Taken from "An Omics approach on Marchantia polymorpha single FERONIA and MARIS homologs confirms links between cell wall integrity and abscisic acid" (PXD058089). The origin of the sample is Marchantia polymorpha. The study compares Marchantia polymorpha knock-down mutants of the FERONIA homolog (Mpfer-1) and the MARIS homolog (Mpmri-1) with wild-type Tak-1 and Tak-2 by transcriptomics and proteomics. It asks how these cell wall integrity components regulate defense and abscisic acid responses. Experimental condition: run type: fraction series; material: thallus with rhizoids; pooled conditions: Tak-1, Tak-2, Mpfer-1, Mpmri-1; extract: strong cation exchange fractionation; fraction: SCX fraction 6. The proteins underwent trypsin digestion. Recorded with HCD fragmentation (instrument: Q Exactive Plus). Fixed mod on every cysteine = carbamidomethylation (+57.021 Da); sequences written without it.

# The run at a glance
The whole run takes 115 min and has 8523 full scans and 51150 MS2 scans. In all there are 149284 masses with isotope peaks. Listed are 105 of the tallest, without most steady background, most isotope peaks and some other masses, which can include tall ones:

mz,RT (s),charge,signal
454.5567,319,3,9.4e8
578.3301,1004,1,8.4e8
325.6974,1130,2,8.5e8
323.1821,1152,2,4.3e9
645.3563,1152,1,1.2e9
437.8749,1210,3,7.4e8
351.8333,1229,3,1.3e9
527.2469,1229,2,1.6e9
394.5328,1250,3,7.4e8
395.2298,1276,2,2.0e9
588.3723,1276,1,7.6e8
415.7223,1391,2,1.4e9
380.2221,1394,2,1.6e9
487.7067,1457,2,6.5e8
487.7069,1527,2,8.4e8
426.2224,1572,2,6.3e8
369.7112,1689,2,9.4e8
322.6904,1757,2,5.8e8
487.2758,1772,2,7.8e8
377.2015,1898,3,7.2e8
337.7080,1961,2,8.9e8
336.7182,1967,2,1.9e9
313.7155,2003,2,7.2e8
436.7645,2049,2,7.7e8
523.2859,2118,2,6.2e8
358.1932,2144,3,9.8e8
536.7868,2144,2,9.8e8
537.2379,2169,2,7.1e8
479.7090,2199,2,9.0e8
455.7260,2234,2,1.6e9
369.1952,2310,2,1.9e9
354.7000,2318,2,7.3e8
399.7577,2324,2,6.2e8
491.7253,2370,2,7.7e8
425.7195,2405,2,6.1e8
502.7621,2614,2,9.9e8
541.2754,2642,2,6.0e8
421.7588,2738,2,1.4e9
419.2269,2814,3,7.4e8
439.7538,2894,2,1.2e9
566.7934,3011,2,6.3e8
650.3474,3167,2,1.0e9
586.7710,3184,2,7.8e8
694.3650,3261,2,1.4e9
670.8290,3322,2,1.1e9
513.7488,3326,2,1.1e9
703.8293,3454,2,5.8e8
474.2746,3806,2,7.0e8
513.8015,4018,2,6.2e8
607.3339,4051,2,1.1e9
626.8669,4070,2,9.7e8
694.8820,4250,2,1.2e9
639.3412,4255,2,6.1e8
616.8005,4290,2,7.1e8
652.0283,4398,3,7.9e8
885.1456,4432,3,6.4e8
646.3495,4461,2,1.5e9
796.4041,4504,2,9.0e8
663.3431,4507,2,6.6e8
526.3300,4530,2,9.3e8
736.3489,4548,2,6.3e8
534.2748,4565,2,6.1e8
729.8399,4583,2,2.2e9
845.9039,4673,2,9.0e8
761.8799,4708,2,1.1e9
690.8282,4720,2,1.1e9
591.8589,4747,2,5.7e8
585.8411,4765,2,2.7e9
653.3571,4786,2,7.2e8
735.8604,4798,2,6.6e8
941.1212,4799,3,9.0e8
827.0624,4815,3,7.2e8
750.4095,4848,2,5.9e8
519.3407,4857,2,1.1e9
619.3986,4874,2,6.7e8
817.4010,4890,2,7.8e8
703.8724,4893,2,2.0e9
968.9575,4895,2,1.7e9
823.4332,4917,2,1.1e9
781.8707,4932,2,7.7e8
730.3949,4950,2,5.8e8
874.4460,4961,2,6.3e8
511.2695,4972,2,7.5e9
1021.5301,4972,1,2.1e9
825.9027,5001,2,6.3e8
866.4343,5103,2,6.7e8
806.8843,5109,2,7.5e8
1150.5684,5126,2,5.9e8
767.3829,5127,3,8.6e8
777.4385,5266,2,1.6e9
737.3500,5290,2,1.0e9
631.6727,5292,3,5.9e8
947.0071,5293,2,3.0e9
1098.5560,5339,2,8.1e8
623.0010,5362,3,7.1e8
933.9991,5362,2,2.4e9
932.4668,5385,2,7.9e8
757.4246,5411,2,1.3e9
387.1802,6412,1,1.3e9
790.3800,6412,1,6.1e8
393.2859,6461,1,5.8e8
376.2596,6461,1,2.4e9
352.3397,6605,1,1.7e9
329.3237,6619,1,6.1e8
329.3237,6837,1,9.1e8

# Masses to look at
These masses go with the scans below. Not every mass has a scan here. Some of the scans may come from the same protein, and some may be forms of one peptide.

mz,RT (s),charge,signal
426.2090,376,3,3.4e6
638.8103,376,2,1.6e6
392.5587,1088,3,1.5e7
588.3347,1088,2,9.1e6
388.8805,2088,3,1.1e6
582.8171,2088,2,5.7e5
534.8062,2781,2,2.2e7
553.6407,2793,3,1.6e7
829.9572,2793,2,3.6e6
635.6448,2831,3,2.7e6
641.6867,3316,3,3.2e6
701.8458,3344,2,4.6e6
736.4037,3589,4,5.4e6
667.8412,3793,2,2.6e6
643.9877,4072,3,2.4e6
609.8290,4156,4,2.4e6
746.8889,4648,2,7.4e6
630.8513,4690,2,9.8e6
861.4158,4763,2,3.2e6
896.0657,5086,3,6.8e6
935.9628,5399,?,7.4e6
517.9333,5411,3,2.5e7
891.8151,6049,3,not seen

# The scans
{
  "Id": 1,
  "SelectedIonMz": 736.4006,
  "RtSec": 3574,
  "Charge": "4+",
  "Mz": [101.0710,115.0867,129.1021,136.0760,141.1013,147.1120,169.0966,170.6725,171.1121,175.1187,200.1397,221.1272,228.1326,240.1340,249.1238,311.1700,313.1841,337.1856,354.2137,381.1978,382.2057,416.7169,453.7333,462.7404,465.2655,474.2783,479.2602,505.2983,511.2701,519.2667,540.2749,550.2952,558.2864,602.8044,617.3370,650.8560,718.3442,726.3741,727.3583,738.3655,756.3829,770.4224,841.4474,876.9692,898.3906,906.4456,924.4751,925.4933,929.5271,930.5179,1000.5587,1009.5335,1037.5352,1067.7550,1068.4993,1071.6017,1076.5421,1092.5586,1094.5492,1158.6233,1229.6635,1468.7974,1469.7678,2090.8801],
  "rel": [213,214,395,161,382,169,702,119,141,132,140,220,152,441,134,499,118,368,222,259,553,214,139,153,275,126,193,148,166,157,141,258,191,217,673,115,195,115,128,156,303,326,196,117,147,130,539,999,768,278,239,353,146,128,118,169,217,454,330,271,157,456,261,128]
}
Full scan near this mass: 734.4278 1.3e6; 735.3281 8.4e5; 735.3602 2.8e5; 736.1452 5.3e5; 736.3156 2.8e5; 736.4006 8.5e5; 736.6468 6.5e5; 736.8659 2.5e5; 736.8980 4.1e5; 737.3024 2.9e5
Assignment: AKEAASPTPAPAPAAAAPAAASAAPVVEKETK selected as M+1, very high
From: CRAL-TRIO domain-containing protein (AXG93_725s1190, A0A176WE05)
Annotated peaks:
129.1021: y1-H2O
141.1013: int PA-CO
147.1120: y1
169.0966: int PA
200.1397: b2
240.1340: int APA
311.1700: b3-H2O
337.1856: int PAPA
382.2057: b4-H2O
453.7333: b10-H2O(2+)
462.7404: b10(2+)
465.2655: y8(2+)
479.2602: int PAPAAA
505.2983: y4
511.2701: b11(2+)
540.2749: b6-H2O
558.2864: b6
617.3370: y20(3+)
650.8560: y13(2+)
726.3741: y15-NH3(2+)
738.3655: b8-H2O
756.3829: b8
770.4224: y16(2+)
841.4474: y18(2+)
876.9692: y19(2+)
906.4456: b10-H2O
924.4751: b10
925.4933: y20(2+)
929.5271: y8
1000.5587: y9
1009.5335: y22(2+)
1071.6017: y10
1092.5586: b12
1158.6233: y11
1229.6635: y12
1468.7974: y15

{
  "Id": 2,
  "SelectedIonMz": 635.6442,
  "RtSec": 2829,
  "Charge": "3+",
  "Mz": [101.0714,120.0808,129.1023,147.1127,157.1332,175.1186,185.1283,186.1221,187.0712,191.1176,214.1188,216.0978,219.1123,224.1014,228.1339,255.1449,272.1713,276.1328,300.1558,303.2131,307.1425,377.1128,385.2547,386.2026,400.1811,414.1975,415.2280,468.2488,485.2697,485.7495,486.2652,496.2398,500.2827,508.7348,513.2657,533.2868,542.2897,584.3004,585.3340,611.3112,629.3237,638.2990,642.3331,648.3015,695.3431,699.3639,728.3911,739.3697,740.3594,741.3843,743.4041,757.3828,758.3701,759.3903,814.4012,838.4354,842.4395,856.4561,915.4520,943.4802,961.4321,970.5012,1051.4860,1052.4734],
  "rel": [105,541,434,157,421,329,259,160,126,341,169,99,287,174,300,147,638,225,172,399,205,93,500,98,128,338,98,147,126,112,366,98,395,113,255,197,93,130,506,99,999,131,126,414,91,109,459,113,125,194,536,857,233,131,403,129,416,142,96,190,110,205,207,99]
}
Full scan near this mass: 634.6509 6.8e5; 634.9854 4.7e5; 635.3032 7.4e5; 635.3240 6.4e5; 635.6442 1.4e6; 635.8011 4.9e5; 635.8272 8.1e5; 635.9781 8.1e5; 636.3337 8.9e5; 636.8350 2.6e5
Assignment: KGASAAVGGDM[+15.9949]TNVEDIPR selected as M+1, very high
From: Aldehyde dehydrogenase domain-containing protein (MARPO_0023s0041, A0A2R6XCG4)
Annotated peaks:
120.0808: b3-H2O(2+)
175.1186: y1
186.1221: b2
214.1188: int NV
216.0978: int TN
228.1339: int AVG
255.1449: y2-NH3
272.1713: y2
377.1128: int GGDM[+15.9949]
385.2547: y3
415.2280: b5
486.2652: b6
500.2827: y4
585.3340: b7
611.3112: y5-H2O
629.3237: y5
638.2990: b14(2+)
728.3911: y6
814.4012: b10
842.4395: y7
943.4802: y8
961.4321: b11

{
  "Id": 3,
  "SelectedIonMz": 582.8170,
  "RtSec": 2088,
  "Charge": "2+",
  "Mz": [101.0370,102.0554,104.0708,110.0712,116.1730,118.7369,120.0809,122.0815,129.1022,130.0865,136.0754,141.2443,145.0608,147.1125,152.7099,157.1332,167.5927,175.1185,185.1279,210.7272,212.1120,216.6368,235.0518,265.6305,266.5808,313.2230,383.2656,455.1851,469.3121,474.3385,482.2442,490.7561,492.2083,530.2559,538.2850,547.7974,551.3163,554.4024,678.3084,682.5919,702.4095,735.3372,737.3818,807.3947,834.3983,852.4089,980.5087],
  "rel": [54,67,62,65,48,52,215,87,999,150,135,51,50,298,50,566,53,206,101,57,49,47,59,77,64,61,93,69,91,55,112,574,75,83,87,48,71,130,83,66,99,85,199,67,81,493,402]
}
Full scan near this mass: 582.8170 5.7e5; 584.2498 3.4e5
Assignment: AIKDGEFSAVK, very high
From: CRAL-TRIO domain-containing protein (AXG93_725s1190, A0A176WE05)
Annotated peaks:
102.0554: E immonium
120.0809: F immonium
129.1022: y1-H2O
130.0865: y1-NH3
147.1125: y1
157.1332: a2
185.1279: b2
313.2230: b3
482.2442: y9-NH3(2+)
490.7561: y9(2+)
551.3163: y5
737.3818: y7
834.3983: y8-H2O
852.4089: y8
980.5087: y9

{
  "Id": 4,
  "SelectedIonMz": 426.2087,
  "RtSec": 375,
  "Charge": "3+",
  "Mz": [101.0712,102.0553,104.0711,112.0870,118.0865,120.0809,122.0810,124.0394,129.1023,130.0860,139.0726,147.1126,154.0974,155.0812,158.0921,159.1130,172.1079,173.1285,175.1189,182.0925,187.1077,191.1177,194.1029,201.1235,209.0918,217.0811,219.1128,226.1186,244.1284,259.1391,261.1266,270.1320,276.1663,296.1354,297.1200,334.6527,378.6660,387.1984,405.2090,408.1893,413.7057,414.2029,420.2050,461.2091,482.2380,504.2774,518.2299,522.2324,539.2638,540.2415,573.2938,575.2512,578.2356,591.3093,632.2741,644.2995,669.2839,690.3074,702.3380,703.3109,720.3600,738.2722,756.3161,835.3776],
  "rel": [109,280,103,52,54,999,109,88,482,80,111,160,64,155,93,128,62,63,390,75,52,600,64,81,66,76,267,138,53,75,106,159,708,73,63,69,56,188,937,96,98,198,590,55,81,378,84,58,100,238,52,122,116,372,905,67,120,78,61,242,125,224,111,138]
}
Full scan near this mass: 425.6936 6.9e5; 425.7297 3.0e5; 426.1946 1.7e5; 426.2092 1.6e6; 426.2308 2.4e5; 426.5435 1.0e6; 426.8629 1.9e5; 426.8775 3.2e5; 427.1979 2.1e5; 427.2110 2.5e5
Assignment: QANKDESVETR, very high
From: SSD domain-containing protein (Mp_6g18250, A0AAF6BTB2)
Annotated peaks:
101.0712: a1
102.0553: E immonium
112.0870: R-NH3 immonium
158.0921: y1-NH3
159.1130: int SV-CO
172.1079: a2
175.1189: y1
182.0925: b2-H2O
187.1077: int SV
194.1029: y3-H2O(2+)
217.0811: int ES
244.1284: y4-NH3(2+)
259.1391: y2-NH3
270.1320: b5-H2O(2+)
276.1663: y2
296.1354: b3-H2O
297.1200: b3-NH3
334.6527: b6-H2O(2+)
387.1984: y3-H2O
405.2090: y3
420.2050: parent-H2O(3+)
482.2380: y8(2+)
504.2774: y4
539.2638: y9(2+)
540.2415: b5-NH3
573.2938: y5-H2O
591.3093: y5
669.2839: b6-NH3
702.3380: y6-H2O
756.3161: b7-NH3
835.3776: y7

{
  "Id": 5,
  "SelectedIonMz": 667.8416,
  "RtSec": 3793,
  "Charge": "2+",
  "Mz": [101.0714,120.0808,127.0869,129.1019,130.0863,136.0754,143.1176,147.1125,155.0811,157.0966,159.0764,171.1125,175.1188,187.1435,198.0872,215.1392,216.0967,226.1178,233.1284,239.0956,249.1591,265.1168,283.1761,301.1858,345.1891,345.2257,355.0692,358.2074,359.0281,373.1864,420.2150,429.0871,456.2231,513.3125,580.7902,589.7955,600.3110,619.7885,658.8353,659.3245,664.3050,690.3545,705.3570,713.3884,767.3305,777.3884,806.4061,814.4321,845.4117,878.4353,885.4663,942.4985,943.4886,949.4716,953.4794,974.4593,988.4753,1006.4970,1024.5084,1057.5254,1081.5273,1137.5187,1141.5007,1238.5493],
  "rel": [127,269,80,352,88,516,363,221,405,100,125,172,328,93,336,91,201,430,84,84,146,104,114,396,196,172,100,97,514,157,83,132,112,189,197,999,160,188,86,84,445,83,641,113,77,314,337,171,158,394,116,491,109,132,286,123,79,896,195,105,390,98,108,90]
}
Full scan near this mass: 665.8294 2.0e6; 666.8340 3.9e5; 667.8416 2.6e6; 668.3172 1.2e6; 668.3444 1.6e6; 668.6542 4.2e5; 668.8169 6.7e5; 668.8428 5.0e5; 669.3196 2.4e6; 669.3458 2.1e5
Assignment: ASGIGATLGM[+15.9949]DGLR, very high
From: Aldehyde dehydrogenase domain-containing protein (MARPO_0023s0041, A0A2R6XCG4)
Annotated peaks:
159.0764: b2
175.1188: y1
198.0872: b3-H2O
216.0967: b3
345.2257: y3
600.3110: y6-CH4SO
658.8353: parent-H2O(2+)
659.3245: parent-NH3(2+)
664.3050: y6
713.3884: y7-CH4SO
777.3884: y7
814.4321: y8-CH4SO
878.4353: y8
942.4985: y10-CH4SO
949.4716: y9
988.4753: y10-H2O
1006.4970: y10

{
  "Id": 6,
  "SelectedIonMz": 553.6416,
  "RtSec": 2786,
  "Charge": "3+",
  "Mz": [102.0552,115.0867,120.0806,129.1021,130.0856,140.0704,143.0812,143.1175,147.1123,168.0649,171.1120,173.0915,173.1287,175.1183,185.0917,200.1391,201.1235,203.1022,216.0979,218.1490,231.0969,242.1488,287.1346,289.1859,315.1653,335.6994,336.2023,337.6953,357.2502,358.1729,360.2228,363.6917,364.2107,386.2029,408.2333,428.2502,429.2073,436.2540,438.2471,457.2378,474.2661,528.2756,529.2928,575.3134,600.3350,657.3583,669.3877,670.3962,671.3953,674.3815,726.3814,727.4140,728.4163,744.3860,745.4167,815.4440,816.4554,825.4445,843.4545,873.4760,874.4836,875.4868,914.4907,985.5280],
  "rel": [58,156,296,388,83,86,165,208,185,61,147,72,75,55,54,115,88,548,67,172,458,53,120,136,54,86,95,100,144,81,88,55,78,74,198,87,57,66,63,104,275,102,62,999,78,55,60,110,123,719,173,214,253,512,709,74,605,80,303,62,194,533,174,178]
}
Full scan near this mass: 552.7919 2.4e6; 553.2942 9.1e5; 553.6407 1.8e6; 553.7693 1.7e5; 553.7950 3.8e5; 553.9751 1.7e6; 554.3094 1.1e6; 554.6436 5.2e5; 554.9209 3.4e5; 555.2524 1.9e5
Assignment: AKEVTASGVAAVTNAAAK, very high
From: CRAL-TRIO domain-containing protein (AXG93_725s1190, A0A176WE05)
Annotated peaks:
102.0552: E immonium
115.0867: int AA-CO
129.1021: y1-H2O
130.0856: y1-NH3
143.0812: int AA
143.1175: int VA-CO
147.1123: y1
171.1120: int VA
173.0915: int TA
200.1391: b2
201.1235: y2-NH3
216.0979: int TN
218.1490: y2
242.1488: int VAA
287.1346: int TNA
289.1859: y3
315.1653: int VTN
337.6953: y7(2+)
358.1729: int TNAA
360.2228: y4
363.6917: b8-H2O(2+)
364.2107: y8-H2O(2+)
386.2029: int AVTN
428.2502: b4
457.2378: y5-NH3
474.2661: y5
529.2928: b5
575.3134: y6
600.3350: b6
657.3583: y7-NH3
674.3815: y7
726.3814: b8-H2O
727.4140: y8-H2O
744.3860: b8
745.4167: y8
816.4554: y9
825.4445: b9-H2O
843.4545: b9
914.4907: b10
985.5280: b11

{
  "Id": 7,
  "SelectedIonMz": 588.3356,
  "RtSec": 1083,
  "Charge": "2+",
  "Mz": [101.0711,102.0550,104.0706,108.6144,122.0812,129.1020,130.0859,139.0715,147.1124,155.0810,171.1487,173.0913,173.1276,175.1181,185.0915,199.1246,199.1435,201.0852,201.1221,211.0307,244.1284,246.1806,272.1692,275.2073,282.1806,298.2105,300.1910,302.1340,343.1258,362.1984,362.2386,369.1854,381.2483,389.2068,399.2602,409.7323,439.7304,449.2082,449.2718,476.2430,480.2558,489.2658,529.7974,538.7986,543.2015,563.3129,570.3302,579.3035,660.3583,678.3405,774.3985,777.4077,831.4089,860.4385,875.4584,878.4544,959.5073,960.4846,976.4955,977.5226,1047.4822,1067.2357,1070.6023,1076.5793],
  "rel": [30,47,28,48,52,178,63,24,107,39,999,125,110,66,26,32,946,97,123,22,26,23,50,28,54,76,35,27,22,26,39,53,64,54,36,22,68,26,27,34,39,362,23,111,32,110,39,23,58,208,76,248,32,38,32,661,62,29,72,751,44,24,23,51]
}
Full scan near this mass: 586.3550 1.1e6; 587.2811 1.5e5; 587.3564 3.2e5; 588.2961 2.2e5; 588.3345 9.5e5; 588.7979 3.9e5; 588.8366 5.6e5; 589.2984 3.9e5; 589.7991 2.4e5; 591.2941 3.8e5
Assignment: VVVTVDNSSKK, very high
From: CRAL-TRIO domain-containing protein (AXG93_725s1190, A0A176WE05)
Annotated peaks:
129.1020: y1-H2O
130.0859: y1-NH3
147.1124: y1
171.1487: a2
173.1276: int VT-CO
199.1435: b2
201.1221: int VT
275.2073: y2
282.1806: int VVT-H2O
298.2105: b3
300.1910: int VVT
362.2386: y3
381.2483: b4-H2O
389.2068: y7(2+)
399.2602: b4
439.7304: y8(2+)
449.2718: y4
480.2558: y9-H2O(2+)
489.2658: y9(2+)
529.7974: y10-H2O(2+)
538.7986: y10(2+)
563.3129: y5
678.3405: y6
777.4077: y7
860.4385: y8-H2O
878.4544: y8
959.5073: y9-H2O
977.5226: y9

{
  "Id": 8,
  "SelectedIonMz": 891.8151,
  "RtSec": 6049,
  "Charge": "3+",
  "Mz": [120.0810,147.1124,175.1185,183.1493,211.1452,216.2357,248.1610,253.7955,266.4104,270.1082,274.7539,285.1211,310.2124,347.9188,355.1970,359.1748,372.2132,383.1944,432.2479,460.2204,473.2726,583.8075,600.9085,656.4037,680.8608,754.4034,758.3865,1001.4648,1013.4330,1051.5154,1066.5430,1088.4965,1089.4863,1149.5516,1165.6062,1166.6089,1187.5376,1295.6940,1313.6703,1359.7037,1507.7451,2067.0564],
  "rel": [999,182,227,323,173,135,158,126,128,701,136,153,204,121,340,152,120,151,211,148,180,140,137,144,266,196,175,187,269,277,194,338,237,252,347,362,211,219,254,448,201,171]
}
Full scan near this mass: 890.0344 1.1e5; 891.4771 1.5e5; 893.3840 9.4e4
Assignment: unassigned

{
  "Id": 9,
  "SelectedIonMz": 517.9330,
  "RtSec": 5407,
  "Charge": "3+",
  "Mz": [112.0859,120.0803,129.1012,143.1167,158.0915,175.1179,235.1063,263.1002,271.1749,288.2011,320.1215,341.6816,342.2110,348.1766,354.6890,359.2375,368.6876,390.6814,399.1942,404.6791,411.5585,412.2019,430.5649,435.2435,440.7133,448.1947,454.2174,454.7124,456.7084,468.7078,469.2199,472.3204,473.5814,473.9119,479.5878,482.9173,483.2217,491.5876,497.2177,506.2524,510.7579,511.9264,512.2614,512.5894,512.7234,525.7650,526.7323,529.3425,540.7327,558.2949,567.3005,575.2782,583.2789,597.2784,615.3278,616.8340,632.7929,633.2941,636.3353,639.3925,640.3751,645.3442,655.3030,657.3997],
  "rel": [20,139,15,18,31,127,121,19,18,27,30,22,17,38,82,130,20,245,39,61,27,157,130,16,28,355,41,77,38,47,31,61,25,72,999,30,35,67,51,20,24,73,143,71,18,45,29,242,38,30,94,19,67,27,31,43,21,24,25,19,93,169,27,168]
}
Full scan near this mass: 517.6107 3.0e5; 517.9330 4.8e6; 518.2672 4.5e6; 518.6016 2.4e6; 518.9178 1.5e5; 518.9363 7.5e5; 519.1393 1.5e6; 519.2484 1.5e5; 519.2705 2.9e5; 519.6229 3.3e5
Assignment: TM[+15.9949]RRSCSLQQIR, low
From: Aldehyde dehydrogenase domain-containing protein (MARPO_0023s0041, A0A2R6XCG4), if the peptide is right
Annotated peaks:
112.0859: R-NH3 immonium
158.0915: y1-NH3
175.1179: y1
271.1749: y2-NH3
288.2011: y2
404.6791: b6(2+)
448.1947: b7(2+)
511.9264: parent-H2O(3+)
632.7929: b10(2+)
633.2941: b10(2+) 13C
640.3751: y5-NH3
657.3997: y5

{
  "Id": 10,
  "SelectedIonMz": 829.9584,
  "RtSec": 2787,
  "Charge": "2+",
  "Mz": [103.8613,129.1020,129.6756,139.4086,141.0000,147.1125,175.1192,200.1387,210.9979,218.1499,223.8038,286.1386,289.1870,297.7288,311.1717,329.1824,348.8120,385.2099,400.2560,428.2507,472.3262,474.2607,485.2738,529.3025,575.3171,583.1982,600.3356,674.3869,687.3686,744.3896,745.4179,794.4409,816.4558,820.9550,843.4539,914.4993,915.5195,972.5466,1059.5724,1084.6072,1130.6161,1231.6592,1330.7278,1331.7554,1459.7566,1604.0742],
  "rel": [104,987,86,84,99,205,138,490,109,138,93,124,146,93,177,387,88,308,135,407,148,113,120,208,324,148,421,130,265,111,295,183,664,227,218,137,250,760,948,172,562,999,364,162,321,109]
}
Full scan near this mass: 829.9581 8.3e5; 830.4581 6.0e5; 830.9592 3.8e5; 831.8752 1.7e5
The same neutral mass as scan 6, in a different charge state and at about the same time. Recurring here: that scan's y1, y2, y3, y5, y6, y7, y8 and y9.
Assignment: AKEVTASGVAAVTNAAAK, very high
From: CRAL-TRIO domain-containing protein (AXG93_725s1190, A0A176WE05)
Annotated peaks:
129.1020: y1-H2O
147.1125: y1
200.1387: b2
218.1499: y2
289.1870: y3
311.1717: b3-H2O
329.1824: b3
400.2560: a4
428.2507: b4
474.2607: y5
529.3025: b5
575.3171: y6
600.3356: b6
674.3869: y7
687.3686: b7
744.3896: b8
745.4179: y8
794.4409: y17(2+)
816.4558: y9
820.9550: parent-H2O(2+)
843.4539: b9
914.4993: b10
915.5195: y10
972.5466: y11
1059.5724: y12
1084.6072: b12
1130.6161: y13
1231.6592: y14
1330.7278: y15
1459.7566: y16

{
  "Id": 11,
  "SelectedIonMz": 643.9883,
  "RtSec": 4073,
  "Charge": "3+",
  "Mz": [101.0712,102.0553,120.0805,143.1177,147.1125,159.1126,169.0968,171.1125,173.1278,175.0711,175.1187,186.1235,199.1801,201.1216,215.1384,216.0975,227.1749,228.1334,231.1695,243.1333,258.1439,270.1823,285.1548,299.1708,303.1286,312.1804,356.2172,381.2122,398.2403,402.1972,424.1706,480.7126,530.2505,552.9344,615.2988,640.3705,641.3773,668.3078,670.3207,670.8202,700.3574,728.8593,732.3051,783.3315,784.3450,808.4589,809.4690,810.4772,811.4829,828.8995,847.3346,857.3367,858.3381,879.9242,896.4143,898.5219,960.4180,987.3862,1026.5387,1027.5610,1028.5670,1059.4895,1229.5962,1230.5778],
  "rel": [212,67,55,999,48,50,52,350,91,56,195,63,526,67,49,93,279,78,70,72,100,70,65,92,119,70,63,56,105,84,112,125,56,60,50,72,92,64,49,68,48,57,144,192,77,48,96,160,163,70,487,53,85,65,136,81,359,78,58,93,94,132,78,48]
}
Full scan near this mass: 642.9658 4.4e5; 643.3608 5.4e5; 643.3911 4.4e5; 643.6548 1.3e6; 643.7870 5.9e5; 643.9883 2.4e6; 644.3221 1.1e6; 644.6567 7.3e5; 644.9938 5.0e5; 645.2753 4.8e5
Assignment: unknown

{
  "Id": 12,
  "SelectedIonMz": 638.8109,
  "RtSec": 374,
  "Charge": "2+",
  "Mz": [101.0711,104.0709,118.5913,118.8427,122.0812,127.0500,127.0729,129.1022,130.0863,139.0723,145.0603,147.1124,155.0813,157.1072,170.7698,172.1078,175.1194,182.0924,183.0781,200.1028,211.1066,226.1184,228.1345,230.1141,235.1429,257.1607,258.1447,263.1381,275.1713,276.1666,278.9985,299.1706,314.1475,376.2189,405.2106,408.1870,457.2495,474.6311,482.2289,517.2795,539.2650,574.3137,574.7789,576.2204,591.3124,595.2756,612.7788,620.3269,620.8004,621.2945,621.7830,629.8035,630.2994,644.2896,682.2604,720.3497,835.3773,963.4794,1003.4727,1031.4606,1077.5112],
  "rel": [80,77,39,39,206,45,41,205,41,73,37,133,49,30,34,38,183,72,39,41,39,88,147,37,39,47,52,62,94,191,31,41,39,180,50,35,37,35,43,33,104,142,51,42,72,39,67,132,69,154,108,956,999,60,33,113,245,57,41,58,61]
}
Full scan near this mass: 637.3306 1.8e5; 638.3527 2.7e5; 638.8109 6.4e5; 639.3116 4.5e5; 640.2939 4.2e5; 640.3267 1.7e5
The same neutral mass as scan 4, at another charge and at about the same time. The peaks in common include that scan's y1, y2, y3, y5, y7 and y9(2+).
Assignment: QANKDESVETR, very high
From: SSD domain-containing protein (Mp_6g18250, A0AAF6BTB2)
Annotated peaks:
101.0711: a1
157.1072: y1-H2O
172.1078: a2
175.1194: y1
182.0924: b2-H2O
183.0781: b2-NH3
200.1028: b2
276.1666: y2
314.1475: b3
405.2106: y3
539.2650: y9(2+)
574.7789: y10(2+)
591.3124: y5
629.8035: parent-H2O(2+)
630.2994: parent-NH3(2+)
720.3497: y6
835.3773: y7
963.4794: y8
1077.5112: y9

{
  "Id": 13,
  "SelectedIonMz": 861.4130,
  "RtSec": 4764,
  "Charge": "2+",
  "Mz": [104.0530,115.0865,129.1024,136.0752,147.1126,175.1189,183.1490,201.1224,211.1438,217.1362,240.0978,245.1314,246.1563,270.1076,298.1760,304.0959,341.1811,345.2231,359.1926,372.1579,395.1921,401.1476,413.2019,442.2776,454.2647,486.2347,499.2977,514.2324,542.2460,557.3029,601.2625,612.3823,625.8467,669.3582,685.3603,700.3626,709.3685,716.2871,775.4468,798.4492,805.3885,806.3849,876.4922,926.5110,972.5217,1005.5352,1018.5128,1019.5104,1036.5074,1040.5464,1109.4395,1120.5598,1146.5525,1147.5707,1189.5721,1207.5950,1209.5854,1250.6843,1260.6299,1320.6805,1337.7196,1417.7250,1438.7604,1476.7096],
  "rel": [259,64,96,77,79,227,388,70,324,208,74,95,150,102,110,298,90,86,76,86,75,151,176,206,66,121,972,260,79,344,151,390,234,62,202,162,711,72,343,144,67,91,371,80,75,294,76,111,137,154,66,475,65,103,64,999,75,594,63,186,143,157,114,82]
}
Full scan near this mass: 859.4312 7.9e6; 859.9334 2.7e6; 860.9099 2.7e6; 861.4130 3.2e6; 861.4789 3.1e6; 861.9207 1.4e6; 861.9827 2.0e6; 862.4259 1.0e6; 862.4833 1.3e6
Assignment: MGDPLSDETYIGPVAR selected as M+1, very high
From: Aldehyde dehydrogenase domain-containing protein (MARPO_0023s0041, A0A2R6XCG4)
Annotated peaks:
104.0530: M immonium
136.0752: Y immonium
175.1189: y1
183.1490: int PL-CO
201.1224: int LS
211.1438: int PL
246.1563: y2
270.1076: int GDP
298.1760: int PLS
304.0959: b3
345.2231: y3
401.1476: b4
413.2019: int DPLS
442.2776: y4
486.2347: a5
499.2977: y5
514.2324: b5
542.2460: int PLSDE
601.2625: b6
612.3823: y6
700.3626: y13-H2O(2+)
709.3685: y13(2+)
716.2871: b7
775.4468: y7
876.4922: y8
1005.5352: y9
1109.4395: b10
1120.5598: y10
1189.5721: y11-H2O
1207.5950: y11
1320.6805: y12
1417.7250: y13

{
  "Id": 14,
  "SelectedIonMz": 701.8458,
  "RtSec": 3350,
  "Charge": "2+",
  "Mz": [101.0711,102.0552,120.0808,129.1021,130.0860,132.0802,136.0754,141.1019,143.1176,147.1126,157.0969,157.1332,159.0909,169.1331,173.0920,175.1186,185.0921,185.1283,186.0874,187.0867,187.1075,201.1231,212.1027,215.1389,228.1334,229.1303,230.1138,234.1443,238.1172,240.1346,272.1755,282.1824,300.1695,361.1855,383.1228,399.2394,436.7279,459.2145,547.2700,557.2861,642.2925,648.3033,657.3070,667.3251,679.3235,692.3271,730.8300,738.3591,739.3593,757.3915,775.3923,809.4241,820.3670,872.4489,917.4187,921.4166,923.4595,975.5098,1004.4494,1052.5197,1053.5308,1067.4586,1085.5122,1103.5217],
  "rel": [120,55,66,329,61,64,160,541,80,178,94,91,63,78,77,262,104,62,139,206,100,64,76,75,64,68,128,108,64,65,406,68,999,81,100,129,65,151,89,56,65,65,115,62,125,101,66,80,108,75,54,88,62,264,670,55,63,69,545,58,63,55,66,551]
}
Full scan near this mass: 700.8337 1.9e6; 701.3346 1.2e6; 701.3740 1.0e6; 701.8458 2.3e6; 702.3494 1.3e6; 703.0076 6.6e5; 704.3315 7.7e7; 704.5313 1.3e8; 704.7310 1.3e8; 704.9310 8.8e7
Assignment: LWVSPGSEAAEEK, very high
From: SSD domain-containing protein (Mp_6g18250, A0AAF6BTB2)
Annotated peaks:
102.0552: E immonium
129.1021: y1-H2O
130.0860: y1-NH3
147.1126: y1
157.0969: int SP-CO
159.0909: W immonium
185.0921: int SP
187.1075: int VS
272.1755: a2
300.1695: b2
399.2394: b3
459.2145: y9(2+)
547.2700: y5
820.3670: y8
917.4187: y9
1004.4494: y10
1085.5122: y11-H2O
1103.5217: y11

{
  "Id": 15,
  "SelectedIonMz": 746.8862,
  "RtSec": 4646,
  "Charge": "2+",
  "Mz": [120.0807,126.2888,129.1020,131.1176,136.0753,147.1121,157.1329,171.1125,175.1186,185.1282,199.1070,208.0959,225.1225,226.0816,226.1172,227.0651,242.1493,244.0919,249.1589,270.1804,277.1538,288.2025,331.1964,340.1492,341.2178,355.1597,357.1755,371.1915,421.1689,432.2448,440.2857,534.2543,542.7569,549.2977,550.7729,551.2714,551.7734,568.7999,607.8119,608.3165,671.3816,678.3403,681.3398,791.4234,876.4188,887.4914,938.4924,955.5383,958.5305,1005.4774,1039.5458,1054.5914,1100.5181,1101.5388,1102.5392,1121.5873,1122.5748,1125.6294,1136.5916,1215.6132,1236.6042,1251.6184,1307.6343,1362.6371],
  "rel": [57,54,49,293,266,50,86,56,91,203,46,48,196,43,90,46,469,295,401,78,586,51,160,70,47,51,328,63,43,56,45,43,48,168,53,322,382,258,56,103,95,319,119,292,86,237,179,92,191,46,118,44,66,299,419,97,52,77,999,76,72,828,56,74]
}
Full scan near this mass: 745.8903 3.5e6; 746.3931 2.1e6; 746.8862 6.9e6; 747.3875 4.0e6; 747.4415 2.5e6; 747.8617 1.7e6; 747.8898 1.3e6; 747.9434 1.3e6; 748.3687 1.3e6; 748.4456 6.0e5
Assignment: IQDPTFIESSLSR, very high
From: SSD domain-containing protein (Mp_6g18250, A0AAF6BTB2)
Annotated peaks:
120.0807: F immonium
171.1125: int PT-CO
175.1186: y1
199.1070: int PT
225.1225: b2-NH3
242.1493: b2
244.0919: int QD
340.1492: b3-NH3
357.1755: b3
549.2977: y5
568.7999: y10(2+)
678.3403: y6
681.3398: y12-H2O(2+)
791.4234: y7
938.4924: y8
1039.5458: y9
1100.5181: b10-H2O
1136.5916: y10
1251.6184: y11

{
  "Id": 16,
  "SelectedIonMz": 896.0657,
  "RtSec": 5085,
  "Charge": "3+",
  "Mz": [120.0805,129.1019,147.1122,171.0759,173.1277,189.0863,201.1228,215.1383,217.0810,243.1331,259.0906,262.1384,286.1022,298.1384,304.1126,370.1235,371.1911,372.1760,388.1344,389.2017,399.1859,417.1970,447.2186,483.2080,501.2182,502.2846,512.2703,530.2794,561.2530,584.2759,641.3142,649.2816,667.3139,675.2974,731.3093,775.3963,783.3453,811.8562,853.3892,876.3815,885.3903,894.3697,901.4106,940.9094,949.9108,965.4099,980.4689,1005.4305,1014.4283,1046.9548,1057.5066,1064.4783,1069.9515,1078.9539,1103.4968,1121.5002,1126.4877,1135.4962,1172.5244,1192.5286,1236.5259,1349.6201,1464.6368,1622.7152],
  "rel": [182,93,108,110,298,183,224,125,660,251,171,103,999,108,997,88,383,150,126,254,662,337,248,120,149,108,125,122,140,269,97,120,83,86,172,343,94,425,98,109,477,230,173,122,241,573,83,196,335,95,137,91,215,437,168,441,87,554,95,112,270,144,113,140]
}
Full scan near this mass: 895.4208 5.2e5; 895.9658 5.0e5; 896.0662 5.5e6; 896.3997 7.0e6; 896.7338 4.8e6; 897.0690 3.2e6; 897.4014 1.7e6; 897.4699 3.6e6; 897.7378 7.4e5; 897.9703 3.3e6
Assignment: TDSILEEEFGTDLDGVAYM[+15.9949]HGQDK, very high
From: CRAL-TRIO domain-containing protein (AXG93_725s1190, A0A176WE05)
Annotated peaks:
120.0805: F immonium
129.1019: y1-H2O
147.1122: y1
173.1277: int SI-CO
189.0863: a2
201.1228: int SI
215.1383: int LE-CO
217.0810: b2
243.1331: int LE
259.0906: int EE
262.1384: y2
286.1022: b3-H2O
304.1126: b3
370.1235: int EEE-H2O
372.1760: int LEE
388.1344: int EEE
389.2017: a4
399.1859: b4-H2O
417.1970: b4
447.2186: y4
483.2080: y8(2+)
501.2182: int LEEE
502.2846: a5
512.2703: b5-H2O
530.2794: b5
561.2530: y10(2+)
584.2759: y5
641.3142: b6-H2O
667.3139: y6-CH4SO
731.3093: y6
783.3453: y14(2+)
811.8562: y15(2+)
853.3892: y16-CH4SO(2+)
885.3903: y16(2+)
894.3697: y7
901.4106: y8-CH4SO
940.9094: y17-H2O(2+)
949.9108: y17(2+)
965.4099: y8
1005.4305: y18-H2O(2+)
1014.4283: y18(2+)
1046.9548: y19-CH4SO(2+)
1057.5066: y10-CH4SO
1064.4783: b9
1069.9515: y19-H2O(2+)
1078.9539: y19(2+)
1103.4968: y20-CH4SO(2+)
1121.5002: b10
1126.4877: y20-H2O(2+)
1135.4962: y20(2+)
1172.5244: y11-CH4SO
1236.5259: y11
1349.6201: y12
1464.6368: y13

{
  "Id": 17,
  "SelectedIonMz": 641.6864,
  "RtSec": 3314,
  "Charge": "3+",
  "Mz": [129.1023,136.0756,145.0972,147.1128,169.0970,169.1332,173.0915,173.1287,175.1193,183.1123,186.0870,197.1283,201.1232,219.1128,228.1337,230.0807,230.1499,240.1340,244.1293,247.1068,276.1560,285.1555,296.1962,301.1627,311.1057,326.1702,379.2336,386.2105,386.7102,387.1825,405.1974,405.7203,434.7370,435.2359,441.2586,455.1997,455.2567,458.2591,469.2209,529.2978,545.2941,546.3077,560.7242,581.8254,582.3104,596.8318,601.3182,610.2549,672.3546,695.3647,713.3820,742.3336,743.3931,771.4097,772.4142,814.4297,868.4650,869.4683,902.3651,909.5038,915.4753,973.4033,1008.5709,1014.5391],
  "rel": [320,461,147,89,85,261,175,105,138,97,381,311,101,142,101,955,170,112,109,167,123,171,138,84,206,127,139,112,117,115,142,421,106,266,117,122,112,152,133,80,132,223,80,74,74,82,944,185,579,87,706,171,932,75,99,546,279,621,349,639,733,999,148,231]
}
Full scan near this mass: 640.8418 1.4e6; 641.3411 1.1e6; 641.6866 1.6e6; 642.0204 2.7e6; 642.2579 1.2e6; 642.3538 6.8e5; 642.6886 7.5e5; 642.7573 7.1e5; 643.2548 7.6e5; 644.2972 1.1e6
Assignment: TKEVSPAPVVTAAAPVEEK, very high
From: CRAL-TRIO domain-containing protein (AXG93_725s1190, A0A176WE05)
Annotated peaks:
129.1023: y1-H2O
145.0972: int TA-CO
147.1128: y1
169.0970: int PA
169.1332: int PV-CO
173.0915: int TA
173.1287: int VT-CO
183.1123: int VT-H2O
197.1283: int PV
201.1232: int VT
230.1499: b2
240.1340: int AAP
244.1293: int TAA
276.1560: y2
296.1962: int PVV
301.1627: y5(2+)
326.1702: int PVE
387.1825: y3-H2O
405.1974: y3
405.7203: b8(2+)
455.2567: b9(2+)
458.2591: b4
545.2941: b5
546.3077: b11-H2O(2+)
581.8254: b12-H2O(2+)
596.8318: y12-H2O(2+)
601.3182: y5
672.3546: y6
695.3647: b7-H2O
713.3820: b7
743.3931: y7
814.4297: y8
909.5038: b9
915.4753: y9
1008.5709: b10
1014.5391: y10
Probably mixed in: YM[+15.9949]ACCLMYR [z=2] - y1 175.1193, b2 311.1057, y3 469.2209, y4 582.3104, y5 742.3336, y6 902.3651, y7 973.4033

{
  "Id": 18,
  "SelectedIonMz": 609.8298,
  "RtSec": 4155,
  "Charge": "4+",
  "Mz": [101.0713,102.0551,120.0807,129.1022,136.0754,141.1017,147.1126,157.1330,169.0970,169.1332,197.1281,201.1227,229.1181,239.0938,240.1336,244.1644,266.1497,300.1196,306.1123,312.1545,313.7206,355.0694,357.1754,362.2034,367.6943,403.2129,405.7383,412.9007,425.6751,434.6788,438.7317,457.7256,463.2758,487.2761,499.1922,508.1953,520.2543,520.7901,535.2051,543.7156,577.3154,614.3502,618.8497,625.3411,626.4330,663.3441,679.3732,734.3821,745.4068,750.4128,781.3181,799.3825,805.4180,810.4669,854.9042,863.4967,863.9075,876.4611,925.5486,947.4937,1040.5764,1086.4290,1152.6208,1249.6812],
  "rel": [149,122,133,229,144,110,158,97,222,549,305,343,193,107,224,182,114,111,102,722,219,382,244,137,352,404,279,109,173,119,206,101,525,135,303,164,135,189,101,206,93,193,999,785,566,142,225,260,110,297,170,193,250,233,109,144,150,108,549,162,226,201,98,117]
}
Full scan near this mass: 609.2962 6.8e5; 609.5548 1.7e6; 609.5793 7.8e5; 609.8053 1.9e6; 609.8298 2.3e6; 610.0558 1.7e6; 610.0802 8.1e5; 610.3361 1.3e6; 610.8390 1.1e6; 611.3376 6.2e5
Assignment: THEPVVAAAAPAAPPASSPVAVEAPK selected as M+1, high
From: CRAL-TRIO domain-containing protein (AXG93_725s1190, A0A176WE05)
Annotated peaks:
102.0551: E immonium
129.1022: y1-H2O
147.1126: y1
240.1336: int AAP
244.1644: y2
266.1497: int APP
367.6943: b7(2+)
403.2129: b8(2+)
405.7383: y8(2+)
438.7317: b9(2+)
614.3502: y6
625.3411: y13(2+)
663.3441: b6
734.3821: b7
805.4180: b8
810.4669: y8
876.4611: b9
947.4937: b10
1152.6208: y12
1249.6812: y13

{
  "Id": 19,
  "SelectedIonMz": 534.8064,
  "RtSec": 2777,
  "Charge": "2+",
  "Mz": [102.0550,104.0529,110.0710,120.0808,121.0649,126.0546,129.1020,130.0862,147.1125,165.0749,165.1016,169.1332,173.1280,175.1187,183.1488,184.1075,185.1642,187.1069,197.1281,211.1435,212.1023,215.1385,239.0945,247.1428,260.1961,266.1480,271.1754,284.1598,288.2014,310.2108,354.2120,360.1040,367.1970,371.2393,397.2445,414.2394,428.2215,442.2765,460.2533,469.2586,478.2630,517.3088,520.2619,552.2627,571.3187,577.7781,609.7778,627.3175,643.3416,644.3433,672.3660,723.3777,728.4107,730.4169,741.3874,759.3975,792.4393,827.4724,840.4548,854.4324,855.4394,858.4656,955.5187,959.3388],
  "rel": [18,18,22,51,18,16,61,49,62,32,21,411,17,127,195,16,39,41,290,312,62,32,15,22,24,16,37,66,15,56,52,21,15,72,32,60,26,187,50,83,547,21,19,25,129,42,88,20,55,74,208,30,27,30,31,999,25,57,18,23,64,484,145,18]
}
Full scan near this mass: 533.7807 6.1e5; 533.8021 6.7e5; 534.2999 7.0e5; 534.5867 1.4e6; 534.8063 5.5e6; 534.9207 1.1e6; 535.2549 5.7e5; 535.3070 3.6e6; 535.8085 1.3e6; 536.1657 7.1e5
Assignment: LPVSTEAPVR, very high
From: CRAL-TRIO domain-containing protein (AXG93_725s1190, A0A176WE05)
Annotated peaks:
102.0550: E immonium
169.1332: int PV-CO
175.1187: y1
183.1488: a2
187.1069: int VS
197.1281: int PV
211.1435: b2
266.1480: int PVS-H2O
284.1598: int PVS
310.2108: b3
354.2120: y3-NH3
371.2393: y3
397.2445: b4
442.2765: y4
469.2586: y9-H2O(2+)
478.2630: y9(2+)
571.3187: y5
672.3660: y6
741.3874: y7-H2O
759.3975: y7
840.4548: y8-H2O
858.4656: y8
955.5187: y9

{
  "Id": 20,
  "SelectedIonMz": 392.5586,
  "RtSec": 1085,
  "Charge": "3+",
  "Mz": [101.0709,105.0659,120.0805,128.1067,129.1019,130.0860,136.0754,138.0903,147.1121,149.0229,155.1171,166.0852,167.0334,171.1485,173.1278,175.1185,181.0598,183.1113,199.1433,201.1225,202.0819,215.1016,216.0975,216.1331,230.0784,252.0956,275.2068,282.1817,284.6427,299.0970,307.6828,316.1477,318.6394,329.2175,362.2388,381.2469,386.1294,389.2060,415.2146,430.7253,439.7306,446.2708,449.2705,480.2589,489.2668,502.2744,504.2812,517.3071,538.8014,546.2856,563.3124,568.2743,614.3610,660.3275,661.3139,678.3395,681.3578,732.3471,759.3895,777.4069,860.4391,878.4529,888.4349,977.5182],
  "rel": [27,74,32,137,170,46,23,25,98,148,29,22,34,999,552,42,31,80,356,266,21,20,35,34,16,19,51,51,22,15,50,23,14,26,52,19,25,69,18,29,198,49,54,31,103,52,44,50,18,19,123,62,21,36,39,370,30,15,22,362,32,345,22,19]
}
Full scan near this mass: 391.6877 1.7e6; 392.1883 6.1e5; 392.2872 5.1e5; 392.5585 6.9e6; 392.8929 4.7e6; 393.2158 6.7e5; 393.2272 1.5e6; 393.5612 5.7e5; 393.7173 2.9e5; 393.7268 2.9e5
Same neutral mass as scan 7, at another charge and at about the same time. Shared peaks include that scan's y6, y7, y7(2+), y8, y8(2+), y9, y9(2+) and y10(2+).
Assignment: VVVTVDNSSKK, very high
From: CRAL-TRIO domain-containing protein (AXG93_725s1190, A0A176WE05)
Annotated peaks:
129.1019: y1-H2O
130.0860: y1-NH3
147.1121: y1
171.1485: a2
173.1278: int VT-CO
183.1113: int VT-H2O
199.1433: b2
201.1225: int VT
202.0819: int NS
215.1016: int VD
216.1331: y4-H2O(2+)
230.0784: int DN
275.2068: y2
316.1477: int TVD
362.2388: y3
381.2469: b4-H2O
389.2060: y7(2+)
415.2146: int VTVD
430.7253: y8-H2O(2+)
439.7306: y8(2+)
449.2705: y4
480.2589: y9-H2O(2+)
489.2668: y9(2+)
538.8014: y10(2+)
546.2856: y5-NH3
563.3124: y5
660.3275: y6-H2O
661.3139: y6-NH3
678.3395: y6
759.3895: y7-H2O
777.4069: y7
860.4391: y8-H2O
878.4529: y8
977.5182: y9

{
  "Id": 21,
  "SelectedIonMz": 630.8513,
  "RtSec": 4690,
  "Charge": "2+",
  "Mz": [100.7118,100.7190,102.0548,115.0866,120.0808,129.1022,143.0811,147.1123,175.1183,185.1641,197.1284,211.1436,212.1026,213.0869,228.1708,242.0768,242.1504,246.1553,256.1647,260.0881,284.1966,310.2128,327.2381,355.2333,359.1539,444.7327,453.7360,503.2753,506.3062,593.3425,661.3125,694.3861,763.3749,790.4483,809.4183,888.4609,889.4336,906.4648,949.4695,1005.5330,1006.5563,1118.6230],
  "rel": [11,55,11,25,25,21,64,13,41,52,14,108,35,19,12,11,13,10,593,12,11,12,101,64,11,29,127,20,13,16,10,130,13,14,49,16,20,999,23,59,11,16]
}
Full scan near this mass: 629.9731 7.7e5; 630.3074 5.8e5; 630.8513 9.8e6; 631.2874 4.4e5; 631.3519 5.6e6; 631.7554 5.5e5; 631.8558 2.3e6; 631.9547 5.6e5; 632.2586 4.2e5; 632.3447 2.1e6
Assignment: AALVPDTSFIAR, very high
From: SSD domain-containing protein (Mp_6g18250, A0AAF6BTB2)
Annotated peaks:
115.0866: a2
120.0808: F immonium
143.0811: b2
175.1183: y1
197.1284: int VP
213.0869: int PD
228.1708: a3
246.1553: y2
256.1647: b3
284.1966: int ALV
310.2128: int LVP
327.2381: a4
355.2333: b4
444.7327: y8-H2O(2+)
453.7360: y8(2+)
503.2753: y9(2+)
506.3062: y4
593.3425: y5
661.3125: int PDTSFI
694.3861: y6
809.4183: y7
888.4609: y8-H2O
889.4336: y8-NH3
906.4648: y8
1005.5330: y9
1118.6230: y10

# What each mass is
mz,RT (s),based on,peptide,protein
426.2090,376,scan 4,QANKDESVETR,SSD domain-containing protein (A0AAF6BTB2)
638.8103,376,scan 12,QANKDESVETR,SSD domain-containing protein (A0AAF6BTB2)
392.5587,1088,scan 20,VVVTVDNSSKK,CRAL-TRIO domain-containing protein (A0A176WE05)
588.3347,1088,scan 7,VVVTVDNSSKK,CRAL-TRIO domain-containing protein (A0A176WE05)
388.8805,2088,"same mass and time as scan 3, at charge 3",AIKDGEFSAVK,CRAL-TRIO domain-containing protein (A0A176WE05)
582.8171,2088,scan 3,AIKDGEFSAVK,CRAL-TRIO domain-containing protein (A0A176WE05)
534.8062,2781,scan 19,LPVSTEAPVR,CRAL-TRIO domain-containing protein (A0A176WE05)
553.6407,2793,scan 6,AKEVTASGVAAVTNAAAK,CRAL-TRIO domain-containing protein (A0A176WE05)
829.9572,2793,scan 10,AKEVTASGVAAVTNAAAK,CRAL-TRIO domain-containing protein (A0A176WE05)
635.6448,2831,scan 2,KGASAAVGGDM[+15.9949]TNVEDIPR selected as M+1,Aldehyde dehydrogenase domain-containing protein (A0A2R6XCG4)
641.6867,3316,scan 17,TKEVSPAPVVTAAAPVEEK,CRAL-TRIO domain-containing protein (A0A176WE05)
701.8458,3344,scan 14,LWVSPGSEAAEEK,SSD domain-containing protein (A0AAF6BTB2)
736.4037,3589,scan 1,AKEAASPTPAPAPAAAAPAAASAAPVVEKETK selected as M+1,CRAL-TRIO domain-containing protein (A0A176WE05)
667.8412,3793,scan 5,ASGIGATLGM[+15.9949]DGLR,Aldehyde dehydrogenase domain-containing protein (A0A2R6XCG4)
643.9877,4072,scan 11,unknown,-
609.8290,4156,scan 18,THEPVVAAAAPAAPPASSPVAVEAPK selected as M+1,CRAL-TRIO domain-containing protein (A0A176WE05)
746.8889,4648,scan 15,IQDPTFIESSLSR,SSD domain-containing protein (A0AAF6BTB2)
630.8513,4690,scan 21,AALVPDTSFIAR,SSD domain-containing protein (A0AAF6BTB2)
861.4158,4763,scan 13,MGDPLSDETYIGPVAR selected as M+1,Aldehyde dehydrogenase domain-containing protein (A0A2R6XCG4)
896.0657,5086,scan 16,TDSILEEEFGTDLDGVAYM[+15.9949]HGQDK,CRAL-TRIO domain-containing protein (A0A176WE05)
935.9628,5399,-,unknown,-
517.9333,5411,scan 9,TM[+15.9949]RRSCSLQQIR (uncertain),"Aldehyde dehydrogenase domain-containing protein (A0A2R6XCG4), if the peptide is right"
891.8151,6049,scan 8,unknown,-

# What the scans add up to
- Scans 1, 3, 6, 7, 10, 16, 17, 18, 19 and 20: 8 peptides of CRAL-TRIO domain-containing protein (AXG93_725s1190, A0A176WE05). These scans cover residues 22-47, 166-176, 232-250, 307-324, 329-360, 478-501, 726-735 and 746-756 of its 769 residues.
- Scans 2, 5 and 13: 3 peptides of Aldehyde dehydrogenase domain-containing protein (MARPO_0023s0041, A0A2R6XCG4). These scans cover residues 314-329, 346-364 and 458-471 of its 485 residues. Scan 9 may belong here too.
- Scans 4, 12, 14, 15 and 21: 4 peptides of SSD domain-containing protein (Mp_6g18250, A0AAF6BTB2). These scans cover residues 362-374, 417-429, 723-733 and 937-948 of its 1303 residues.